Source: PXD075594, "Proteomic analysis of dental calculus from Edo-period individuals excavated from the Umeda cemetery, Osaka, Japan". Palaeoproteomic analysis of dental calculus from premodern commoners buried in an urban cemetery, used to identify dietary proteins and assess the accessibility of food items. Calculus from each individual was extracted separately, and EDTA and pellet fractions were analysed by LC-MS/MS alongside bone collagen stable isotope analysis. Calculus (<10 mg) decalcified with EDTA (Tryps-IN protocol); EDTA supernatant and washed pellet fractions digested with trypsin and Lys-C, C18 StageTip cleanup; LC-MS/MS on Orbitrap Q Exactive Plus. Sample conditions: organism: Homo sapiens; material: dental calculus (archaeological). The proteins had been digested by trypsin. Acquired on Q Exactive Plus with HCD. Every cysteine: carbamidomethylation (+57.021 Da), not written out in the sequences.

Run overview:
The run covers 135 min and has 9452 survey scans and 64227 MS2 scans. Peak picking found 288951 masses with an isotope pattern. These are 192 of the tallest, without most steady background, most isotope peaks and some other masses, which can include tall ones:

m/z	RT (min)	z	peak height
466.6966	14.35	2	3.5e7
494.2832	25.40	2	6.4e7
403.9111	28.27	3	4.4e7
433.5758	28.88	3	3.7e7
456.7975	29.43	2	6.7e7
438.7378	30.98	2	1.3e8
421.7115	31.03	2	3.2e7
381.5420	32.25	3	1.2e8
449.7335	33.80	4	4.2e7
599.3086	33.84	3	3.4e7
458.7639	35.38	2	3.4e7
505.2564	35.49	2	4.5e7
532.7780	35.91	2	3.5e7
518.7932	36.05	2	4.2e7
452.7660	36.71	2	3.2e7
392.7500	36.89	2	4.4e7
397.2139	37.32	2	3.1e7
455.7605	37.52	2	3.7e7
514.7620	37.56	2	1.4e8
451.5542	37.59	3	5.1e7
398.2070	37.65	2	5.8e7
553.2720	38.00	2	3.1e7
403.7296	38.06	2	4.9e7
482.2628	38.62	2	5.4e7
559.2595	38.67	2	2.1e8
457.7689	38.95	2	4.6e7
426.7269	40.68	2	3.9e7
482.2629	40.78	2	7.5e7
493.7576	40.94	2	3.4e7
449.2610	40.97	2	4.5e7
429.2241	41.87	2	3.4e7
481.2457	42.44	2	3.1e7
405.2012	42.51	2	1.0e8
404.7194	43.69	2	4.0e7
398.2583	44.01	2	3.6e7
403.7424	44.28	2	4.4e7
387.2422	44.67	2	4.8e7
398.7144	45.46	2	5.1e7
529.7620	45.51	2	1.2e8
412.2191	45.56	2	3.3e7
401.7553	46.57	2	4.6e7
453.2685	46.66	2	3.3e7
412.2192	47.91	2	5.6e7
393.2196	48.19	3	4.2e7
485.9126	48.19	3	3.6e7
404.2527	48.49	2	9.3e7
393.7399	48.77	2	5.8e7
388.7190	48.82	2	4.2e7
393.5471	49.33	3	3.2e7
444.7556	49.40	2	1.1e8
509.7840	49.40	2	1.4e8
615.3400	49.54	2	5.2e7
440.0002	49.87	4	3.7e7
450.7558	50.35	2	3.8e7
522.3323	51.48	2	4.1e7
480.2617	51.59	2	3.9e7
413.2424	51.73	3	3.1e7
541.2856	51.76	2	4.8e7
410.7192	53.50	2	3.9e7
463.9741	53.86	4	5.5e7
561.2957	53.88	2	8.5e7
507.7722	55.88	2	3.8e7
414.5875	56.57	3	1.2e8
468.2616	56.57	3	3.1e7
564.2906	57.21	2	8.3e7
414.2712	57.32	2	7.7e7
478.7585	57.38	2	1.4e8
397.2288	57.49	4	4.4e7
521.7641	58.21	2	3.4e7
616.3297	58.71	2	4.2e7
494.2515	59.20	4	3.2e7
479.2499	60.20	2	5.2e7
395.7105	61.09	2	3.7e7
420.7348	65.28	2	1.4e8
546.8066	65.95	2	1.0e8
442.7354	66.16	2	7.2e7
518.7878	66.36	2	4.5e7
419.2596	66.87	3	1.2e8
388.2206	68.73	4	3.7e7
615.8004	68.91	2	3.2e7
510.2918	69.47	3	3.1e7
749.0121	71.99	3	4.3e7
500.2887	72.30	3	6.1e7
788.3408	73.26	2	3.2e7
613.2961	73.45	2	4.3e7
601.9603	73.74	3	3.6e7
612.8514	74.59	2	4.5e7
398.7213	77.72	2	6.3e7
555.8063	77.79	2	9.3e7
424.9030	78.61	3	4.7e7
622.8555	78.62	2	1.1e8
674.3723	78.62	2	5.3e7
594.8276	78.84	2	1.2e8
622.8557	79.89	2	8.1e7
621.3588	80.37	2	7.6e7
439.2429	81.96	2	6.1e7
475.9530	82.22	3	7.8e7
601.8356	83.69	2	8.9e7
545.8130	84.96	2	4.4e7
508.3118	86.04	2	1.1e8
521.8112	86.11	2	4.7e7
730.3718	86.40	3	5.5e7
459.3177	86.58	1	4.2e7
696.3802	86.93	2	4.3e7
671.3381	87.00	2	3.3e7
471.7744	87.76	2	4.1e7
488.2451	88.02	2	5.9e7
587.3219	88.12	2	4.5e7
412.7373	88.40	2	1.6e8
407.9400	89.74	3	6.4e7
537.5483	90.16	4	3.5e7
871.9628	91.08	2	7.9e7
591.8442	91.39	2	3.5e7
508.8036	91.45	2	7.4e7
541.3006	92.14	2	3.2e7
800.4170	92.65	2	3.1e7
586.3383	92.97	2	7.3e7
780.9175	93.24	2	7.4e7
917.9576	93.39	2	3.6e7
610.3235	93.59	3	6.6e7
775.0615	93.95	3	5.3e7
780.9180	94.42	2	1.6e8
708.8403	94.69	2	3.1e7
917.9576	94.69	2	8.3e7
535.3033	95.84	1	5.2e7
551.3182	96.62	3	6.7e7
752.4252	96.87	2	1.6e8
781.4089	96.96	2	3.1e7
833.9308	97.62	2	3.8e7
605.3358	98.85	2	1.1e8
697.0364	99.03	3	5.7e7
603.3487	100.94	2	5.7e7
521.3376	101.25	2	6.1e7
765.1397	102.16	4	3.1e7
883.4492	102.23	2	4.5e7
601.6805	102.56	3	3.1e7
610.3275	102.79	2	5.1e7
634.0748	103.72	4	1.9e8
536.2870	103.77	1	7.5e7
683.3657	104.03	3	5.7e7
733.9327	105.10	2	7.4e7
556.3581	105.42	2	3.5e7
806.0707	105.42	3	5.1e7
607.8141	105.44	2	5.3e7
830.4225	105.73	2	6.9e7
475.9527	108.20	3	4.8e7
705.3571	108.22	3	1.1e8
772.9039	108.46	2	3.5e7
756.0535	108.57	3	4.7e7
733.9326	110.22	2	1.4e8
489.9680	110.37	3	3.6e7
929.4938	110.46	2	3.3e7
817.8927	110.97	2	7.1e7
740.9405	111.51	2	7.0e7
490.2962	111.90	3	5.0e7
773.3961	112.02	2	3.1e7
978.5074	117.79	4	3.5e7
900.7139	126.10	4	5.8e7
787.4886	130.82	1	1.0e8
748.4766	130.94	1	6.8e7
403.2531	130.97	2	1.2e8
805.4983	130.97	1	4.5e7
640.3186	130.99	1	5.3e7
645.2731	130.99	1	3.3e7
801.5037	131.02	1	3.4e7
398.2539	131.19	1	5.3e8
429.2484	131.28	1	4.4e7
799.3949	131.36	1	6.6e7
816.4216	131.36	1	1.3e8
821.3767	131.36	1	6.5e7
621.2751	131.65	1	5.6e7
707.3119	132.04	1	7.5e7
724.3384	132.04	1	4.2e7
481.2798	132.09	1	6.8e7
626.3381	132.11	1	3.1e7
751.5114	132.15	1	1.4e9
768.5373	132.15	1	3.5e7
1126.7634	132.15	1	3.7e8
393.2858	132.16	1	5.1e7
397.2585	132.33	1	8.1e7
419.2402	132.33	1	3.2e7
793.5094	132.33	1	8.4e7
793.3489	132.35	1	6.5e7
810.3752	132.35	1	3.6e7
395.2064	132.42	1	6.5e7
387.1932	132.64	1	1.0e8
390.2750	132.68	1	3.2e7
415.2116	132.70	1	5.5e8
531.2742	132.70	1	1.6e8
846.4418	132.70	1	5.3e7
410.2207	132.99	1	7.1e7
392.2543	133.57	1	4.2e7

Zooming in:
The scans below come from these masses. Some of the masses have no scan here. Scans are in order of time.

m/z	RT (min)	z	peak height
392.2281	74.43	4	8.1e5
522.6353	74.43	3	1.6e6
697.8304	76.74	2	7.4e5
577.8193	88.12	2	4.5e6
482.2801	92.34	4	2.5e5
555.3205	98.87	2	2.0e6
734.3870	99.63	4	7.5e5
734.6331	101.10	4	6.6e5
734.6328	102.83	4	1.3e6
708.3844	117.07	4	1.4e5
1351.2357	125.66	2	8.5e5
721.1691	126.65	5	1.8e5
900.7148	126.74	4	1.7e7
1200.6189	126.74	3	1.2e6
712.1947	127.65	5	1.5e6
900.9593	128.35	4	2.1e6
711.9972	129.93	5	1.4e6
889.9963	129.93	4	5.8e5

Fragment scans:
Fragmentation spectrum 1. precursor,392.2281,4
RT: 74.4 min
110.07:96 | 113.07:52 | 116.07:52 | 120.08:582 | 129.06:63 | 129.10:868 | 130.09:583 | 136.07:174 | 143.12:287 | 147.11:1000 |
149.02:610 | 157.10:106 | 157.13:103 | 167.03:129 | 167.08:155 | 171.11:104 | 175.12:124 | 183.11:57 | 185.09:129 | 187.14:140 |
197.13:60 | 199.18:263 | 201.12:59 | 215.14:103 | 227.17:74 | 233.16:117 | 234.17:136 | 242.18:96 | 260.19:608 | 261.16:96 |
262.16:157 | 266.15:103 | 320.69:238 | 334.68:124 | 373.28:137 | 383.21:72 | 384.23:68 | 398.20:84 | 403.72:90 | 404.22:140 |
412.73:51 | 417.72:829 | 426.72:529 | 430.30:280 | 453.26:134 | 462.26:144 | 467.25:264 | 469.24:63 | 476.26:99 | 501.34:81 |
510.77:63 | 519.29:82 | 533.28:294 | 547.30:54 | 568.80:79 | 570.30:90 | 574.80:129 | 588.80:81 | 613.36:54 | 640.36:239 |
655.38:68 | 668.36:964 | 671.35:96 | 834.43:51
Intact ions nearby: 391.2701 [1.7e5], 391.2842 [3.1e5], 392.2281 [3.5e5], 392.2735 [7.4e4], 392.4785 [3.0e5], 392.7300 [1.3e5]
First choice: GGLRFHPSVNAGIIK
Probability correct: 0.99
Ions assigned:
110.07,imm(H)
120.08,imm(F)
129.06,internal-AG
129.10,y1-H2O
130.09,y1-NH3
143.12,internal-GL-CO
147.11,y1
157.10,internal-PS-CO
167.08,internal-PS-H2O
171.11,internal-GL
185.09,internal-PS
187.14,y3^2+
199.18,internal-II-CO
227.17,internal-II
242.18,y2-H2O
260.19,y2
334.68,b6^2+
373.28,y3
383.21,b7^2+
384.23,b4
398.20,internal-PSVN
417.72,b8-H2O^2+
426.72,b8^2+
430.30,y4
467.25,b9-H2O^2+
469.24,internal-PSVNA
476.26,b9^2+
501.34,y5
533.28,b10^2+
568.80,b11^2+
588.80,b12-NH3^2+
640.36,a6
668.36,b6
834.43,b8-H2O

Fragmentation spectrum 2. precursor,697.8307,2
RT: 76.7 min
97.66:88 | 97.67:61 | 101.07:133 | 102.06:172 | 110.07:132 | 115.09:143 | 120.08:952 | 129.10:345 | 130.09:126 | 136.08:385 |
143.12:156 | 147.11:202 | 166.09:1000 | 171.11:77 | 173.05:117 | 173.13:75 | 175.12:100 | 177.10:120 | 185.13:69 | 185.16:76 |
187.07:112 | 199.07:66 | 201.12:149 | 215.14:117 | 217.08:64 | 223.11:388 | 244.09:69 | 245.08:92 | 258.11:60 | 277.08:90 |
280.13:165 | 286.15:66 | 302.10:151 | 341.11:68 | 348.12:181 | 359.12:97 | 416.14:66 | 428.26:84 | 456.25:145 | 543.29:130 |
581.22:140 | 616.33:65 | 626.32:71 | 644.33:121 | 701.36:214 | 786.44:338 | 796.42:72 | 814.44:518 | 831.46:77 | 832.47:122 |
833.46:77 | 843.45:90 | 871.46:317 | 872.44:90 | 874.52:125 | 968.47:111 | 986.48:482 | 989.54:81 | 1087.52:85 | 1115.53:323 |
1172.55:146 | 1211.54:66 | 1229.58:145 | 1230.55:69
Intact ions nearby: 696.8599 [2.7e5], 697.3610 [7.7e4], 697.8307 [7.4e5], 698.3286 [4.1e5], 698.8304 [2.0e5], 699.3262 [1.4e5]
First choice: ERGLSTGLGDEGGF
Probability correct: 0.99
Ions assigned:
102.06,a1
120.08,imm(F)
143.12,internal-GL-CO
166.09,y1
171.11,internal-GL
173.05,internal-GD
173.13,internal-LS-CO
187.07,internal-EG
201.12,internal-LS
217.08,internal-DE-CO
223.11,y2
244.09,internal-EGG
245.08,internal-DE
280.13,y3
286.15,b2
302.10,internal-GDE
359.12,internal-GDEG
428.26,a4
456.25,b4
543.29,b5
581.22,y6
626.32,b6-H2O
644.33,b6
701.36,b7
786.44,a8
796.42,b8-H2O
814.44,b8
871.46,b9
968.47,b10-H2O
986.48,b10
1115.53,b11
1172.55,b12
1229.58,b13

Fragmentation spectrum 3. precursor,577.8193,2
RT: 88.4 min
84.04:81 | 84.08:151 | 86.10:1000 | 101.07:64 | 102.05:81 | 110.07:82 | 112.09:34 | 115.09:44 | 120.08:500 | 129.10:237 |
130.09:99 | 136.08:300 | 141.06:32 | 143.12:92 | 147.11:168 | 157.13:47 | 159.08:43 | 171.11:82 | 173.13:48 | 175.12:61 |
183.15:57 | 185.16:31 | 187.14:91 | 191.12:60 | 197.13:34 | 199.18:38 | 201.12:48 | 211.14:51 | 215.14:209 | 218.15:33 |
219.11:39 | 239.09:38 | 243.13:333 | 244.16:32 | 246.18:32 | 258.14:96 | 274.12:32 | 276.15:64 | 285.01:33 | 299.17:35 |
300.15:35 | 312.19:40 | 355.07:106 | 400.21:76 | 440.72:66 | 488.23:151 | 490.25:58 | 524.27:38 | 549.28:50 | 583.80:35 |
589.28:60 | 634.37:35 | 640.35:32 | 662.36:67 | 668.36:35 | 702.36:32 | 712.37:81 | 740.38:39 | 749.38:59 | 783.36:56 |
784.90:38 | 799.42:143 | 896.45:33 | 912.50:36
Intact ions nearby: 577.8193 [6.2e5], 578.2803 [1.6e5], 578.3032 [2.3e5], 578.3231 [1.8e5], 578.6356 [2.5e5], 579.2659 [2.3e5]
First choice: LELPLTPDEK
Probability correct: 0.99
Ions assigned:
84.04,imm(E-H2O)
84.08,imm(K-NH3)
86.10,imm(L/I)
102.05,imm(E)
129.10,y1-H2O
130.09,y1-NH3
147.11,y1
183.15,internal-LP-CO
211.14,internal-LP
215.14,a2
243.13,b2
258.14,y2-H2O
276.15,y2
312.19,internal-PLT
400.21,y7^2+
488.23,y4
524.27,internal-PLTPD
589.28,y5
702.36,y6
799.42,y7
912.50,y8

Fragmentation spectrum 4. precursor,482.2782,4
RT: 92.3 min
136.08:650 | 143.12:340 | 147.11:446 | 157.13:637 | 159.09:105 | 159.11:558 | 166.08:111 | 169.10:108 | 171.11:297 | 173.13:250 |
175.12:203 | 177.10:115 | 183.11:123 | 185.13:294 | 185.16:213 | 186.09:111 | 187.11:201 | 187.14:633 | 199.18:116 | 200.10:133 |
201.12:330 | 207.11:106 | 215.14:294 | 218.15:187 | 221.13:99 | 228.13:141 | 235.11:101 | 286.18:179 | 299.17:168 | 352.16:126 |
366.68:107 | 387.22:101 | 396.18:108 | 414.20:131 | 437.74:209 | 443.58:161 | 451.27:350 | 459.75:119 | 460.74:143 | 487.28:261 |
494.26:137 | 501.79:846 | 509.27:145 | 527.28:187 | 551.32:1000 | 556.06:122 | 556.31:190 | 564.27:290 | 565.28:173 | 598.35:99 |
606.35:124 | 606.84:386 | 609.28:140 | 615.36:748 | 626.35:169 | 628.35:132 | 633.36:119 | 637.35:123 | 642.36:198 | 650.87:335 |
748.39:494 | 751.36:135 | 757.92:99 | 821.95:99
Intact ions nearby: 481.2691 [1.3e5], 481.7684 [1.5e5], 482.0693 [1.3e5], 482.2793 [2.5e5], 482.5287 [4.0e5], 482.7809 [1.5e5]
First choice: LGLGADVAQVTGALRSGRGK
Probability correct: 0.99
Ions assigned:
143.12,a2
147.11,y1
171.11,b2
187.11,y2-NH3
228.13,internal-GLG
299.17,internal-VAQ
414.20,internal-DVAQ
451.27,y9^2+
501.79,y10^2+
509.27,b6-H2O
527.28,b6
551.32,y11^2+
606.35,y12-H2O^2+
606.84,y12-NH3^2+
615.36,y12^2+
626.35,b7
642.36,y13-NH3^2+
650.87,y13^2+
757.92,y15^2+
821.95,y17^2+

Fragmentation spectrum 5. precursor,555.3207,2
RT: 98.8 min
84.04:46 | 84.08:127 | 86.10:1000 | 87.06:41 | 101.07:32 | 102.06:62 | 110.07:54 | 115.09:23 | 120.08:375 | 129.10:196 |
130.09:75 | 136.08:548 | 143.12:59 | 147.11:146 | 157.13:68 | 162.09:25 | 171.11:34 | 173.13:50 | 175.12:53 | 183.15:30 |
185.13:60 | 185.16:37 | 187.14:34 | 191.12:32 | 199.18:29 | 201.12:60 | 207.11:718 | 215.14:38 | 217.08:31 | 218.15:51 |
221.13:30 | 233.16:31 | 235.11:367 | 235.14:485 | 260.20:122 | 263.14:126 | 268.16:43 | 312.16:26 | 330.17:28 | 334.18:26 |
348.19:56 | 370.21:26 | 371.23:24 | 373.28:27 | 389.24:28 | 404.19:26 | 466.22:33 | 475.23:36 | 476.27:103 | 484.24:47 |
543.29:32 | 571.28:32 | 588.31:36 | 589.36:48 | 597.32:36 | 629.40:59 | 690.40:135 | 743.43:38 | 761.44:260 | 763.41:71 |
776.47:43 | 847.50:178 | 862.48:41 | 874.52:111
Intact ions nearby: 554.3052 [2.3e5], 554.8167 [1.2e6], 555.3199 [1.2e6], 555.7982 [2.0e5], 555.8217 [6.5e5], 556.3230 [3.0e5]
First choice: SFIATISELK picked at isotope +1
Probability correct: 0.90
Ions assigned:
84.04,imm(E-H2O)
84.08,imm(K-NH3)
86.10,imm(L/I)
102.06,imm(E)
120.08,imm(F)
129.10,y1-H2O
130.09,y1-NH3
147.11,y1
157.13,internal-IA-CO
173.13,internal-IS-CO
185.13,internal-IA
187.14,internal-TI-CO
201.12,internal-IS
207.11,a2
215.14,internal-TI
217.08,internal-SE
235.11,b2
260.20,y2
312.16,internal-ISE-H2O
330.17,internal-ISE
348.19,b3
371.23,y3-H2O
389.24,y3
476.27,y4
589.36,y5
690.40,y6
743.43,y7-H2O
761.44,y7
874.52,y8

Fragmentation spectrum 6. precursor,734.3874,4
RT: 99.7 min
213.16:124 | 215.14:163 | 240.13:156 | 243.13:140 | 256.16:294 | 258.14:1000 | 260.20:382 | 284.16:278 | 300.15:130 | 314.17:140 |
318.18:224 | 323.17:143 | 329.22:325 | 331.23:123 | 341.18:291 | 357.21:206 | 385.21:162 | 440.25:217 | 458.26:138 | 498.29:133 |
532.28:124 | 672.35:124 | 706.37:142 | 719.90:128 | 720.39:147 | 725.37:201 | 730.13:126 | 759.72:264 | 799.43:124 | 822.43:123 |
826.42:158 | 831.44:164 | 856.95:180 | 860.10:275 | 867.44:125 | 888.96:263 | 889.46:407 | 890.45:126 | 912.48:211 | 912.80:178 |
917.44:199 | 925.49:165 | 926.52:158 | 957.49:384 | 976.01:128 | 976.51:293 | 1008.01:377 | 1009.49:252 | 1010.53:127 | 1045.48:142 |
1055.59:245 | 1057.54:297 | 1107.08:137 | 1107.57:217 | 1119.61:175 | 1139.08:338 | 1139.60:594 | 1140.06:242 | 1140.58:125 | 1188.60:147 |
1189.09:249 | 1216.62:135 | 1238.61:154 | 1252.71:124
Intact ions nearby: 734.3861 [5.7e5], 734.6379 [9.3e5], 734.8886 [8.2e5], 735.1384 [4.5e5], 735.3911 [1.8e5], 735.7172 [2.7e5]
First choice: SLGVTTVYVTHDQTEALTM[Oxidation]GDRIAVLK
Probability correct: 0.90
Ions assigned:
240.13,b3-H2O
258.14,b3
260.20,y2
314.17,internal-EAL
329.22,a4
357.21,b4
440.25,b5-H2O
458.26,b5
672.35,y18^3+
730.13,p-NH3^4+
759.72,y20^3+
822.43,y15-H2O^2+
826.42,y22^3+
831.44,y15^2+
856.95,y16-CH4SO^2+
860.10,y23^3+
888.96,y16^2+
889.46,y16^2+ 13C
925.49,y17-CH4SO^2+
957.49,y17^2+
976.01,y18-CH4SO^2+
976.51,y18-CH4SO^2+ 13C
1008.01,y18^2+
1057.54,y19^2+
1107.08,y20-CH4SO^2+
1107.57,y20-CH4SO^2+ 13C
1119.61,y10
1139.08,y20^2+
1188.60,y21^2+
1189.09,y21^2+ 13C

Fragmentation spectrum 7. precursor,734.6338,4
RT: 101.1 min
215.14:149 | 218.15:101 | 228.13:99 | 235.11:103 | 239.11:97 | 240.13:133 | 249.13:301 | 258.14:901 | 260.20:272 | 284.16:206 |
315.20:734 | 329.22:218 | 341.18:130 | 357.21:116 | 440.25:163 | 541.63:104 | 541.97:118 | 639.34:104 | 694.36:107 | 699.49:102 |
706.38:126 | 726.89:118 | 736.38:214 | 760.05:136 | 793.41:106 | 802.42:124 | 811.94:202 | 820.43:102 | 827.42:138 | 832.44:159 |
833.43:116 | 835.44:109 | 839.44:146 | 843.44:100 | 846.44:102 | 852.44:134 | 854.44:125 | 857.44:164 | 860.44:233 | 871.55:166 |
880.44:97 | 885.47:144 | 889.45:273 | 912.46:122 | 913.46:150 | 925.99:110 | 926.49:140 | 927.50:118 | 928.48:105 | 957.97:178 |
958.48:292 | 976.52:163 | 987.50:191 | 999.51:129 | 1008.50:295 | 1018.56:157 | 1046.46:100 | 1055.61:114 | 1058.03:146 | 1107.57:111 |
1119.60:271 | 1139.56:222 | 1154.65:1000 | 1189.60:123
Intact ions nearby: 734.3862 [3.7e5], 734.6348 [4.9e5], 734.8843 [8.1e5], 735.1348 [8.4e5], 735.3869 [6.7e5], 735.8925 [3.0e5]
Compared with scan 6, this peptide measures about 0.99 Da heavier. Shared peaks include that scan's b3, b4, y2 and y10. Moved by the same mass, divided by the ion's charge: that scan's y16^2+ to 889.45, y17^2+ to 957.97, y18^2+ to 1008.50, y19^2+ to 1058.03, y20^2+ to 1139.56.
First choice: SLGVTTVYVTHDQ[Deamidated]TEALTM[Oxidation]GDRIAVLK
Probability correct: 0.90
Ions assigned:
240.13,b3-H2O
258.14,b3
260.20,y2
329.22,a4
357.21,b4
440.25,b5-H2O
699.49,y6
760.05,y20^3+
857.44,y16-CH4SO^2+
860.44,y23^3+
880.44,y16-H2O^2+
889.45,y16^2+
912.46,y25^3+
957.97,y17^2+
958.48,y17^2+ 13C
999.51,y18-H2O^2+
1008.50,y18^2+
1018.56,y9
1055.61,y10-CH4SO
1058.03,y19^2+
1107.57,y20-CH4SO^2+
1119.60,y10
1139.56,y20^2+

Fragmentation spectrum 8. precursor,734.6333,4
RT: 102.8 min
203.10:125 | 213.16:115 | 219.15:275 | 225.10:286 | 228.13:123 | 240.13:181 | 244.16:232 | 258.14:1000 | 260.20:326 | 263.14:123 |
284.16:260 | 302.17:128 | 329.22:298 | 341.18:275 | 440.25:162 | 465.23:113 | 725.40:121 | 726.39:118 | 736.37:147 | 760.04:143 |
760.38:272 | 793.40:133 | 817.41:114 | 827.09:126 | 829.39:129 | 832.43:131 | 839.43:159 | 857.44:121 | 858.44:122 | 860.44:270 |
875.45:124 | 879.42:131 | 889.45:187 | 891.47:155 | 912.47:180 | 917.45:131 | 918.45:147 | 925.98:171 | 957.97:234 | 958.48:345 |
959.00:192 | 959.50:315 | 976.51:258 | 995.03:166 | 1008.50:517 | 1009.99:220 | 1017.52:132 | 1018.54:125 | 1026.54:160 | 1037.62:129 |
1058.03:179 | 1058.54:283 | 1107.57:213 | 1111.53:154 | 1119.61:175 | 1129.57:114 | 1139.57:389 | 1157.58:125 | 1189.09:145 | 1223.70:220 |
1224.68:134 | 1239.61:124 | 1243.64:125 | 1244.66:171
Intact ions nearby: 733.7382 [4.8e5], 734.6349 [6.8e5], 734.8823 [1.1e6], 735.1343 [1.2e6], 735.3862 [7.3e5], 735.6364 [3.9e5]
The same precursor as scan 7, but 2 min later. The peaks in common include scan 7's y16^2+, y17^2+, y18^2+, y19^2+, y20^2+, y20^3+, y23^3+ and y25^3+.
First choice: SLGVTTVYVTHDQ[Deamidated]TEALTM[Oxidation]GDRIAVLK
Probability correct: 0.80
Other candidates: something else, probability 0.20
Ions assigned:
240.13,b3-H2O
258.14,b3
260.20,y2
284.16,internal-VTT-H2O
302.17,internal-VTT
440.25,b5-H2O
465.23,internal-TTVY
760.04,y20^3+
760.38,y20^3+ 13C
860.44,y23^3+
889.45,y16^2+
912.47,y25^3+
925.98,y17-CH4SO^2+
957.97,y17^2+
958.48,y17^2+ 13C
1008.50,y18^2+
1058.03,y19^2+
1058.54,y19^2+ 13C
1107.57,y20-CH4SO^2+
1119.61,y10
1139.57,y20^2+
1189.09,y21^2+
1239.61,y22^2+

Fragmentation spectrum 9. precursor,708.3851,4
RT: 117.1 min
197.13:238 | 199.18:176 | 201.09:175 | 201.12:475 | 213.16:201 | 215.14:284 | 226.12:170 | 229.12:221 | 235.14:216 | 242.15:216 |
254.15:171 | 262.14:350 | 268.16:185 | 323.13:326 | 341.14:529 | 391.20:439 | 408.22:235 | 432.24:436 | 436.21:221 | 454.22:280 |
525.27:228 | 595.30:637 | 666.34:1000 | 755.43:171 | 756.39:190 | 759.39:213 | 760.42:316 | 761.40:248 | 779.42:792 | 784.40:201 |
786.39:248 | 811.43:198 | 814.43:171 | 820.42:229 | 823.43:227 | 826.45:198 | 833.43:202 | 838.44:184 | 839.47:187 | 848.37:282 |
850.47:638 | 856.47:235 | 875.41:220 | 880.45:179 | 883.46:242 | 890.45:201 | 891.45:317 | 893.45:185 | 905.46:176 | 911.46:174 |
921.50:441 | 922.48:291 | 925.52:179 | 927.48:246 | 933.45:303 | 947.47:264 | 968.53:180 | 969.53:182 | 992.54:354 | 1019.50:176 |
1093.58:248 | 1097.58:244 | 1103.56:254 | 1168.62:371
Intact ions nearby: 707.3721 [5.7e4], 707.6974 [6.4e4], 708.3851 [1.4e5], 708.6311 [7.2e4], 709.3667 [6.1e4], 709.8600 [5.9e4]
First choice: EAGTIAGLTVDRIVNEPTAAALAYGLDK picked at isotope +1
Probability correct: 0.90
Ions assigned:
201.09,b2
242.15,internal-IAG
262.14,y2
341.14,b4-H2O
432.24,y4
454.22,b5-H2O
525.27,b6-H2O
595.30,y5
666.34,y6
761.40,y7-H2O
779.42,y7
811.43,b16-H2O^2+
814.43,b9
820.42,b16^2+
823.43,y16^2+
833.43,y8-NH3
850.47,y8
921.50,y9
992.54,y10
1093.58,y11

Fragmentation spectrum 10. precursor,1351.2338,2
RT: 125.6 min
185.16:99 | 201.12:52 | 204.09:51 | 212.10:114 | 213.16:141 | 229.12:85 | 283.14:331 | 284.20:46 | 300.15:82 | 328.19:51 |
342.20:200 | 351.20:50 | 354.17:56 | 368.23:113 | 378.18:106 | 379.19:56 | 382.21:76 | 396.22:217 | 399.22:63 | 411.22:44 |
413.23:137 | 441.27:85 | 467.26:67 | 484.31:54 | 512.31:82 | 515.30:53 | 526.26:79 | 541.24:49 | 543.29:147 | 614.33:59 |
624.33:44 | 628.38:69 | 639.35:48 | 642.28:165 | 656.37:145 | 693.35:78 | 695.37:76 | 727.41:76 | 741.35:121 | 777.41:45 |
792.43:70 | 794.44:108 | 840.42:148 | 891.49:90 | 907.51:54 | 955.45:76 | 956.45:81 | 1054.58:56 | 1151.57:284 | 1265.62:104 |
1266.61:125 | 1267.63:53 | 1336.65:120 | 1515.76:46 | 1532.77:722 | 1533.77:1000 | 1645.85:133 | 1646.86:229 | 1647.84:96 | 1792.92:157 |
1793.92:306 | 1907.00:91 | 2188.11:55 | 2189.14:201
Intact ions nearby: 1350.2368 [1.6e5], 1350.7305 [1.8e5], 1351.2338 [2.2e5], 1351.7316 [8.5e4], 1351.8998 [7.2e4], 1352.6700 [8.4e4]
First choice: LVEVAPNAIFVLVANPVDVVTYCAK
Probability correct: 0.99
Ions assigned:
185.16,a2
201.12,y2-NH3
213.16,b2
283.14,internal-APN
284.20,internal-LVA
300.15,internal-EVA
328.19,internal-VEV
342.20,b3
378.18,y3
382.21,internal-VAPN
396.22,internal-PNAI
399.22,internal-VEVA
411.22,internal-PVDV
413.23,internal-VDVV
441.27,b4
484.31,a5
512.31,b5
541.24,y4
543.29,internal-PNAIF
642.28,y5
741.35,y6
777.41,b8-NH3
794.44,b8
840.42,y7
907.51,b9
955.45,y8
956.45,y8 13C
1054.58,b10
1151.57,y10
1265.62,y11
1266.61,y11 13C
1336.65,y12
1647.84,y15

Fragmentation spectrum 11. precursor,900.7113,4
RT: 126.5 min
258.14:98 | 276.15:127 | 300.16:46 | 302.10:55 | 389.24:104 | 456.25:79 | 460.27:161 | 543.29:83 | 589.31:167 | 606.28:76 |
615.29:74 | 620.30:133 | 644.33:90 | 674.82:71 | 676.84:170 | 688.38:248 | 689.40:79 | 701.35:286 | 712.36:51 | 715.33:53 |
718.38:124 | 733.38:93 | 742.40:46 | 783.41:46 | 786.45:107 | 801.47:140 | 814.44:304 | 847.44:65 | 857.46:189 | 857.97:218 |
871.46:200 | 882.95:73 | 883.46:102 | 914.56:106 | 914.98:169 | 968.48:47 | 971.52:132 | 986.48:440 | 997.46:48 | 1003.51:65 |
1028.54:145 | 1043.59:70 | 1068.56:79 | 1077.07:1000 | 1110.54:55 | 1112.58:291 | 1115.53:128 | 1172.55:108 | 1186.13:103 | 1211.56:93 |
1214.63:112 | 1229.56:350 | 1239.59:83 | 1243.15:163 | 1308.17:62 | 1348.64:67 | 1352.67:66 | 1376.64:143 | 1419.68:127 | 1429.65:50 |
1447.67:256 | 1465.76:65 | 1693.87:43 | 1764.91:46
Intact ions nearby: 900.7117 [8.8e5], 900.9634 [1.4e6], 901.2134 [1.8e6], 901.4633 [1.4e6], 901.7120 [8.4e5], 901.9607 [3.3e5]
Compared with scan 2, the neutral mass is about 2205.17 Da heavier. Shared peaks include that scan's b6, b7, b8, b9, b10, b11, b12 and b13.
First choice: ERGLSTGLGDEGGFAPNLDSNREALELIVEAIEK
Probability correct: 0.99
Ions assigned:
258.14,y2-H2O
276.15,y2
300.16,internal-VEA
302.10,internal-GDE
389.24,y3
456.25,b4
460.27,y4
543.29,b5
589.31,y5
606.28,b13-H2O^2+
615.29,b13^2+
644.33,b6
688.38,y6
701.35,b7
715.33,b15-H2O^2+
718.38,y19^3+
801.47,y7
814.44,b8
857.46,y15^2+
857.97,y15^2+ 13C
871.46,b9
914.56,y8
914.98,y16^2+
968.48,b10-H2O
971.52,y17^2+
986.48,b10
1028.54,y18^2+
1043.59,y9
1068.56,y19-NH3^2+
1077.07,y19^2+
1112.58,y20^2+
1115.53,b11
1172.55,b12
1186.13,y21^2+
1211.56,b13-H2O
1214.63,y22^2+
1229.56,b13
1243.15,y23^2+
1348.64,a14
1376.64,b14
1419.68,a15
1429.65,b15-H2O
1447.67,b15

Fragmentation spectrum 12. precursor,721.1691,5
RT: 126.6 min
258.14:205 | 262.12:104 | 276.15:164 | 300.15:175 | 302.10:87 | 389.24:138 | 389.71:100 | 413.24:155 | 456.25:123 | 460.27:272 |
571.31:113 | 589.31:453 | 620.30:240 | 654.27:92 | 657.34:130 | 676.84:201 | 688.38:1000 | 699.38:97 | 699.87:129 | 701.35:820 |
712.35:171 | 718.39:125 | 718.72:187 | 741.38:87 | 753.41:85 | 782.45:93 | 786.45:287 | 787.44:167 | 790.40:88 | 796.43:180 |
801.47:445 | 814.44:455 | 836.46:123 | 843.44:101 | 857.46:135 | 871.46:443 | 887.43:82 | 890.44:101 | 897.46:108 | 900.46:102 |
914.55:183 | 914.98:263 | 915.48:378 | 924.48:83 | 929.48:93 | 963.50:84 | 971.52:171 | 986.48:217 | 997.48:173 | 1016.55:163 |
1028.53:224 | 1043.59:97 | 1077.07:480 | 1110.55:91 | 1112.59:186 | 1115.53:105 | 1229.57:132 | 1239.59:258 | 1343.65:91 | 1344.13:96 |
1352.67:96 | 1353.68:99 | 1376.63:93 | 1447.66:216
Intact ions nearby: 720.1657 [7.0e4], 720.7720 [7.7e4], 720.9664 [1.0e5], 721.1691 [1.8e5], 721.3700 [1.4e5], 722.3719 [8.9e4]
First choice: ERGLSTGLGDEGGFAPNLDSNREALELIVEAIEK picked at isotope +2
Probability correct: 0.99
Ions assigned:
258.14,y2-H2O
262.12,internal-GGF
276.15,y2
300.15,internal-VEA
302.10,internal-GDE
389.24,y3
413.24,internal-IVEA
456.25,b4
460.27,y4
571.31,y5-H2O
589.31,y5
688.38,y6
701.35,b7
718.39,y19^3+
718.72,y19^3+ 13C
796.43,b8-H2O
801.47,y7
814.44,b8
857.46,y15^2+
871.46,b9
914.55,y8
914.98,y16^2+
915.48,y16^2+ 13C
971.52,y17^2+
986.48,b10
1028.53,y18^2+
1043.59,y9
1077.07,y19^2+
1112.59,y20^2+
1115.53,b11
1229.57,b13
1343.65,b26^2+
1376.63,b14
1447.66,b15

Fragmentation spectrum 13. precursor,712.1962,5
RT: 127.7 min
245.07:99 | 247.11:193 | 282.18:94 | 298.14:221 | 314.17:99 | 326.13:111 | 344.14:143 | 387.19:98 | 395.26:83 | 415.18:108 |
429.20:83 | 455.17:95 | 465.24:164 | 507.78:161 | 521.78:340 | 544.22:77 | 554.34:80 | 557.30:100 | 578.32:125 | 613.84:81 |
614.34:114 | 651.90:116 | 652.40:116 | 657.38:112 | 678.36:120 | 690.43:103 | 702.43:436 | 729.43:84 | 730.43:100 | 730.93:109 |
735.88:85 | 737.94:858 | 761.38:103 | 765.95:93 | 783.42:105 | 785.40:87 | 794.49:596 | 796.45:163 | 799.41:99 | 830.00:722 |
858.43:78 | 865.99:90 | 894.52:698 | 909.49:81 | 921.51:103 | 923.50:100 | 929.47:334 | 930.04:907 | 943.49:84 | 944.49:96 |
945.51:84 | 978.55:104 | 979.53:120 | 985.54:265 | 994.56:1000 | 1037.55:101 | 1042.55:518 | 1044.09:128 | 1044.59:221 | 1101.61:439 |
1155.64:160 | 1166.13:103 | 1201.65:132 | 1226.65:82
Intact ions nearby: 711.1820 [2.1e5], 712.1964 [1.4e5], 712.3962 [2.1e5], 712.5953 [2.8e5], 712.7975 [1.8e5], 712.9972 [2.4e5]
First choice: VMQ[Deamidated]TGKPLAIIAEDVEAEALATLVVNRIRGTFK picked at isotope +2
Probability correct: 0.50
Other candidates: VMQTGKPLAIIAEDVEAEALATLVVNRIRGTFK picked at isotope +3, probability 0.40
Either deamidation, or the instrument picked a heavier isotope.
Ions assigned, taking the likeliest candidate:
245.07,internal-ED
282.18,internal-PLA
314.17,internal-IAE
326.13,internal-EDV-H2O
344.14,internal-EDV
395.26,internal-PLAI
415.18,internal-AEDV
429.20,internal-IAED
651.90,y11^2+
702.43,y12^2+
729.43,y13-NH3^2+
737.94,y13^2+
794.49,y14^2+
830.00,y15^2+
894.52,y16^2+
930.04,y17^2+
945.51,b27^3+
985.54,y18-H2O^2+
994.56,y18^2+
1044.09,y19^2+
1044.59,y19^2+ 13C
1101.61,y20^2+
1166.13,y21^2+
1201.65,y22^2+

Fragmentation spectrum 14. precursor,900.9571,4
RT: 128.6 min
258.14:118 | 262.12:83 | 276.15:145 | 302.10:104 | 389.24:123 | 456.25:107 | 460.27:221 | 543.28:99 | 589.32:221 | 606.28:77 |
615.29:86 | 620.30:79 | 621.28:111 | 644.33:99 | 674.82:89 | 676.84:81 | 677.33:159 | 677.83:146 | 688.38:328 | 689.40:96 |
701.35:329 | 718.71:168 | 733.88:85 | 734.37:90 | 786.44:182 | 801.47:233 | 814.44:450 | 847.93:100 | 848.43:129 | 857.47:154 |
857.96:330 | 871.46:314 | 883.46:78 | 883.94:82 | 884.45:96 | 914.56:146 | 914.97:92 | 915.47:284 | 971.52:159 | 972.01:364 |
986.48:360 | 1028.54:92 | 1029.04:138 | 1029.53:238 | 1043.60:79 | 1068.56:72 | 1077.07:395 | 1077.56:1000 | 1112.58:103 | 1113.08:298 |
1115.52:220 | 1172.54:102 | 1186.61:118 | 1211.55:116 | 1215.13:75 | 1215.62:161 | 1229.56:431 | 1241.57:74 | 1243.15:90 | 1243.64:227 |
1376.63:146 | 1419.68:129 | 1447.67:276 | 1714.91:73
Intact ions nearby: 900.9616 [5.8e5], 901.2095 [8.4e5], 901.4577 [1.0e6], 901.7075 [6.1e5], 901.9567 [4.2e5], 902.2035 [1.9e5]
Against scan 11, this peptide measures about 0.98 Da heavier. Recurring here: scan 11's y2, y3, y4, y5, y6, y7, y8 and y9. Shifted by that mass, divided by the ion's charge: that scan's y15^2+ to 857.96, y16^2+ to 915.47, y17^2+ to 972.01, y18^2+ to 1029.04, y19^2+ to 1077.56.
First choice: ERGLSTGLGDEGGFAPNLDSN[Deamidated]REALELIVEAIEK
Probability correct: 0.75
Other candidates: ERGLSTGLGDEGGFAPN[Deamidated]LDSNREALELIVEAIEK, probability 0.15
The site of the modification is ambiguous.
Ions assigned, taking the likeliest candidate:
258.14,y2-H2O
262.12,internal-GGF
276.15,y2
302.10,internal-GDE
389.24,y3
456.25,b4
460.27,y4
543.28,b5
589.32,y5
606.28,b13-H2O^2+
615.29,b13^2+
644.33,b6
688.38,y6
701.35,b7
718.71,y19^3+
786.44,a8
801.47,y7
814.44,b8
857.96,y15^2+
871.46,b9
914.56,y8
915.47,y16^2+
972.01,y17^2+
986.48,b10
1029.04,y18^2+
1043.60,y9
1068.56,y19-H2O^2+
1077.56,y19^2+
1113.08,y20^2+
1115.52,b11
1172.54,b12
1186.61,y21^2+
1211.55,b13-H2O
1215.13,y22^2+
1229.56,b13
1243.64,y23^2+
1376.63,b14
1419.68,a15
1447.67,b15
1714.91,y15

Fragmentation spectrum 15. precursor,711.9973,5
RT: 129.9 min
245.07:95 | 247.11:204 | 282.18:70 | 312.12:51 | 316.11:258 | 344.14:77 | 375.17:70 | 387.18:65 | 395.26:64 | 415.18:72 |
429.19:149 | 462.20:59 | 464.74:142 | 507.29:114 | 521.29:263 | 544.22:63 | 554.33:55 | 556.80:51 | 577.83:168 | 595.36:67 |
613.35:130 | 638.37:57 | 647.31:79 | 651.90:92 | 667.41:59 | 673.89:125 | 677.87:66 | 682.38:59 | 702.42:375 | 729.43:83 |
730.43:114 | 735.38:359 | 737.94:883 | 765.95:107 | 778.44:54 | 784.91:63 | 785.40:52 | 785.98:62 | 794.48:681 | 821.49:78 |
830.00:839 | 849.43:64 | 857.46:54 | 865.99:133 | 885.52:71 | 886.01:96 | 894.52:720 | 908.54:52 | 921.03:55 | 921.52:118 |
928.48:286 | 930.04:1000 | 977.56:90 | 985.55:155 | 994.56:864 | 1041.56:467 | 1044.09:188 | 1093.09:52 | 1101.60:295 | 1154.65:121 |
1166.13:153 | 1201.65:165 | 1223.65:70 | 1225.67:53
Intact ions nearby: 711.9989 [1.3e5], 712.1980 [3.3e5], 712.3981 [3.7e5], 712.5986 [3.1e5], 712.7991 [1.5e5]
First choice: VMQ[Deamidated]TGKPLAIIAEDVEAEALATLVVNRIRGTFK picked at isotope +1
Probability correct: 0.65
Other candidates: VMQTGKPLAIIAEDVEAEALATLVVNRIRGTFK picked at isotope +2, probability 0.25
Either deamidation, or the instrument picked a heavier isotope.
Ions assigned, taking the likeliest candidate:
245.07,internal-ED
282.18,internal-PLA
316.11,internal-AED
344.14,internal-EDV
395.26,internal-PLAI
415.18,internal-AEDV
429.19,internal-IAED
595.36,y10^2+
651.90,y11^2+
702.42,y12^2+
737.94,y13^2+
794.48,y14^2+
821.49,y15-NH3^2+
830.00,y15^2+
885.52,y16-H2O^2+
886.01,y16-NH3^2+
894.52,y16^2+
921.03,y17-H2O^2+
921.52,y17-NH3^2+
930.04,y17^2+
985.55,y18-H2O^2+
994.56,y18^2+
1044.09,y19^2+
1093.09,y20-NH3^2+
1101.60,y20^2+
1166.13,y21^2+
1201.65,y22^2+

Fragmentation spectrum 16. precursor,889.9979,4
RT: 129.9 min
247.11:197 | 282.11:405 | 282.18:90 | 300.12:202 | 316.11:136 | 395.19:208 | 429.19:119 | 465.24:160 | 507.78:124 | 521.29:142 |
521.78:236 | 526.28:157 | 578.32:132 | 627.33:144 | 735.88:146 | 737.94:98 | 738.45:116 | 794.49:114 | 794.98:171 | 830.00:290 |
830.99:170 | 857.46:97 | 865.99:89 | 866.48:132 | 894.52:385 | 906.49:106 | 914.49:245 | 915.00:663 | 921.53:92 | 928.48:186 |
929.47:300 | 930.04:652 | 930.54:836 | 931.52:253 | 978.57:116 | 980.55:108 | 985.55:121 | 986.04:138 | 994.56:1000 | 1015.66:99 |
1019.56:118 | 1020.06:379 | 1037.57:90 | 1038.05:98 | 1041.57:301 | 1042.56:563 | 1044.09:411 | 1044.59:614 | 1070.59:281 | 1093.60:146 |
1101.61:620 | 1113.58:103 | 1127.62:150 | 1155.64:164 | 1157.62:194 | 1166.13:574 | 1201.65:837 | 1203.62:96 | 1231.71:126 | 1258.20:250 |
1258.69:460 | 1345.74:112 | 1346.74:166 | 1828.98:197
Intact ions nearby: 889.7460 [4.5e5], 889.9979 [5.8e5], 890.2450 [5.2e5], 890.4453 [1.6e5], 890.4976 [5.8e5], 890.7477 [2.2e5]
First choice: VMQ[Deamidated]TGKPLAIIAEDVEAEALATLVVNRIRGTFK picked at isotope +2
Probability correct: 0.50
Other candidates: VMQTGKPLAIIAEDVEAEALATLVVNRIRGTFK picked at isotope +3, probability 0.40
Either deamidation, or the instrument picked a heavier isotope.
Ions assigned, taking the likeliest candidate:
282.18,internal-PLA
316.11,internal-AED
429.19,internal-IAED
737.94,y13^2+
738.45,y13^2+ 13C
794.49,y14^2+
830.00,y15^2+
894.52,y16^2+
921.53,y17-NH3^2+
930.04,y17^2+
930.54,y17^2+ 13C
985.55,y18-H2O^2+
986.04,y18-NH3^2+
994.56,y18^2+
1044.09,y19^2+
1044.59,y19^2+ 13C
1101.61,y20^2+
1157.62,y21-NH3^2+
1166.13,y21^2+
1201.65,y22^2+

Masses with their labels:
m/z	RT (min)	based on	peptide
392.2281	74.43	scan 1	GGLRFHPSVNAGIIK
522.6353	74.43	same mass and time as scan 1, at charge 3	GGLRFHPSVNAGIIK
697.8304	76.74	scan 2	ERGLSTGLGDEGGF
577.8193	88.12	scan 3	LELPLTPDEK
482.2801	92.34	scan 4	LGLGADVAQVTGALRSGRGK
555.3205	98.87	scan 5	SFIATISELK picked at isotope +1
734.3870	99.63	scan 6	SLGVTTVYVTHDQTEALTM[Oxidation]GDRIAVLK
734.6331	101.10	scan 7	SLGVTTVYVTHDQ[Deamidated]TEALTM[Oxidation]GDRIAVLK
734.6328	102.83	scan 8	SLGVTTVYVTHDQ[Deamidated]TEALTM[Oxidation]GDRIAVLK (uncertain)
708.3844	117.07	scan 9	EAGTIAGLTVDRIVNEPTAAALAYGLDK picked at isotope +1
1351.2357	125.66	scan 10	LVEVAPNAIFVLVANPVDVVTYCAK
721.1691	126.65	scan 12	ERGLSTGLGDEGGFAPNLDSNREALELIVEAIEK picked at isotope +2
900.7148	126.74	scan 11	ERGLSTGLGDEGGFAPNLDSNREALELIVEAIEK
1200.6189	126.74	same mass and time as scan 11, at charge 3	ERGLSTGLGDEGGFAPNLDSNREALELIVEAIEK
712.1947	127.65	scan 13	VMQ[Deamidated]TGKPLAIIAEDVEAEALATLVVNRIRGTFK picked at isotope +2 (uncertain)
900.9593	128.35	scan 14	ERGLSTGLGDEGGFAPNLDSN[Deamidated]REALELIVEAIEK (site uncertain)
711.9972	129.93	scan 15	VMQ[Deamidated]TGKPLAIIAEDVEAEALATLVVNRIRGTFK picked at isotope +1 (uncertain)
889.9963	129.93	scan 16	VMQ[Deamidated]TGKPLAIIAEDVEAEALATLVVNRIRGTFK picked at isotope +2 (uncertain)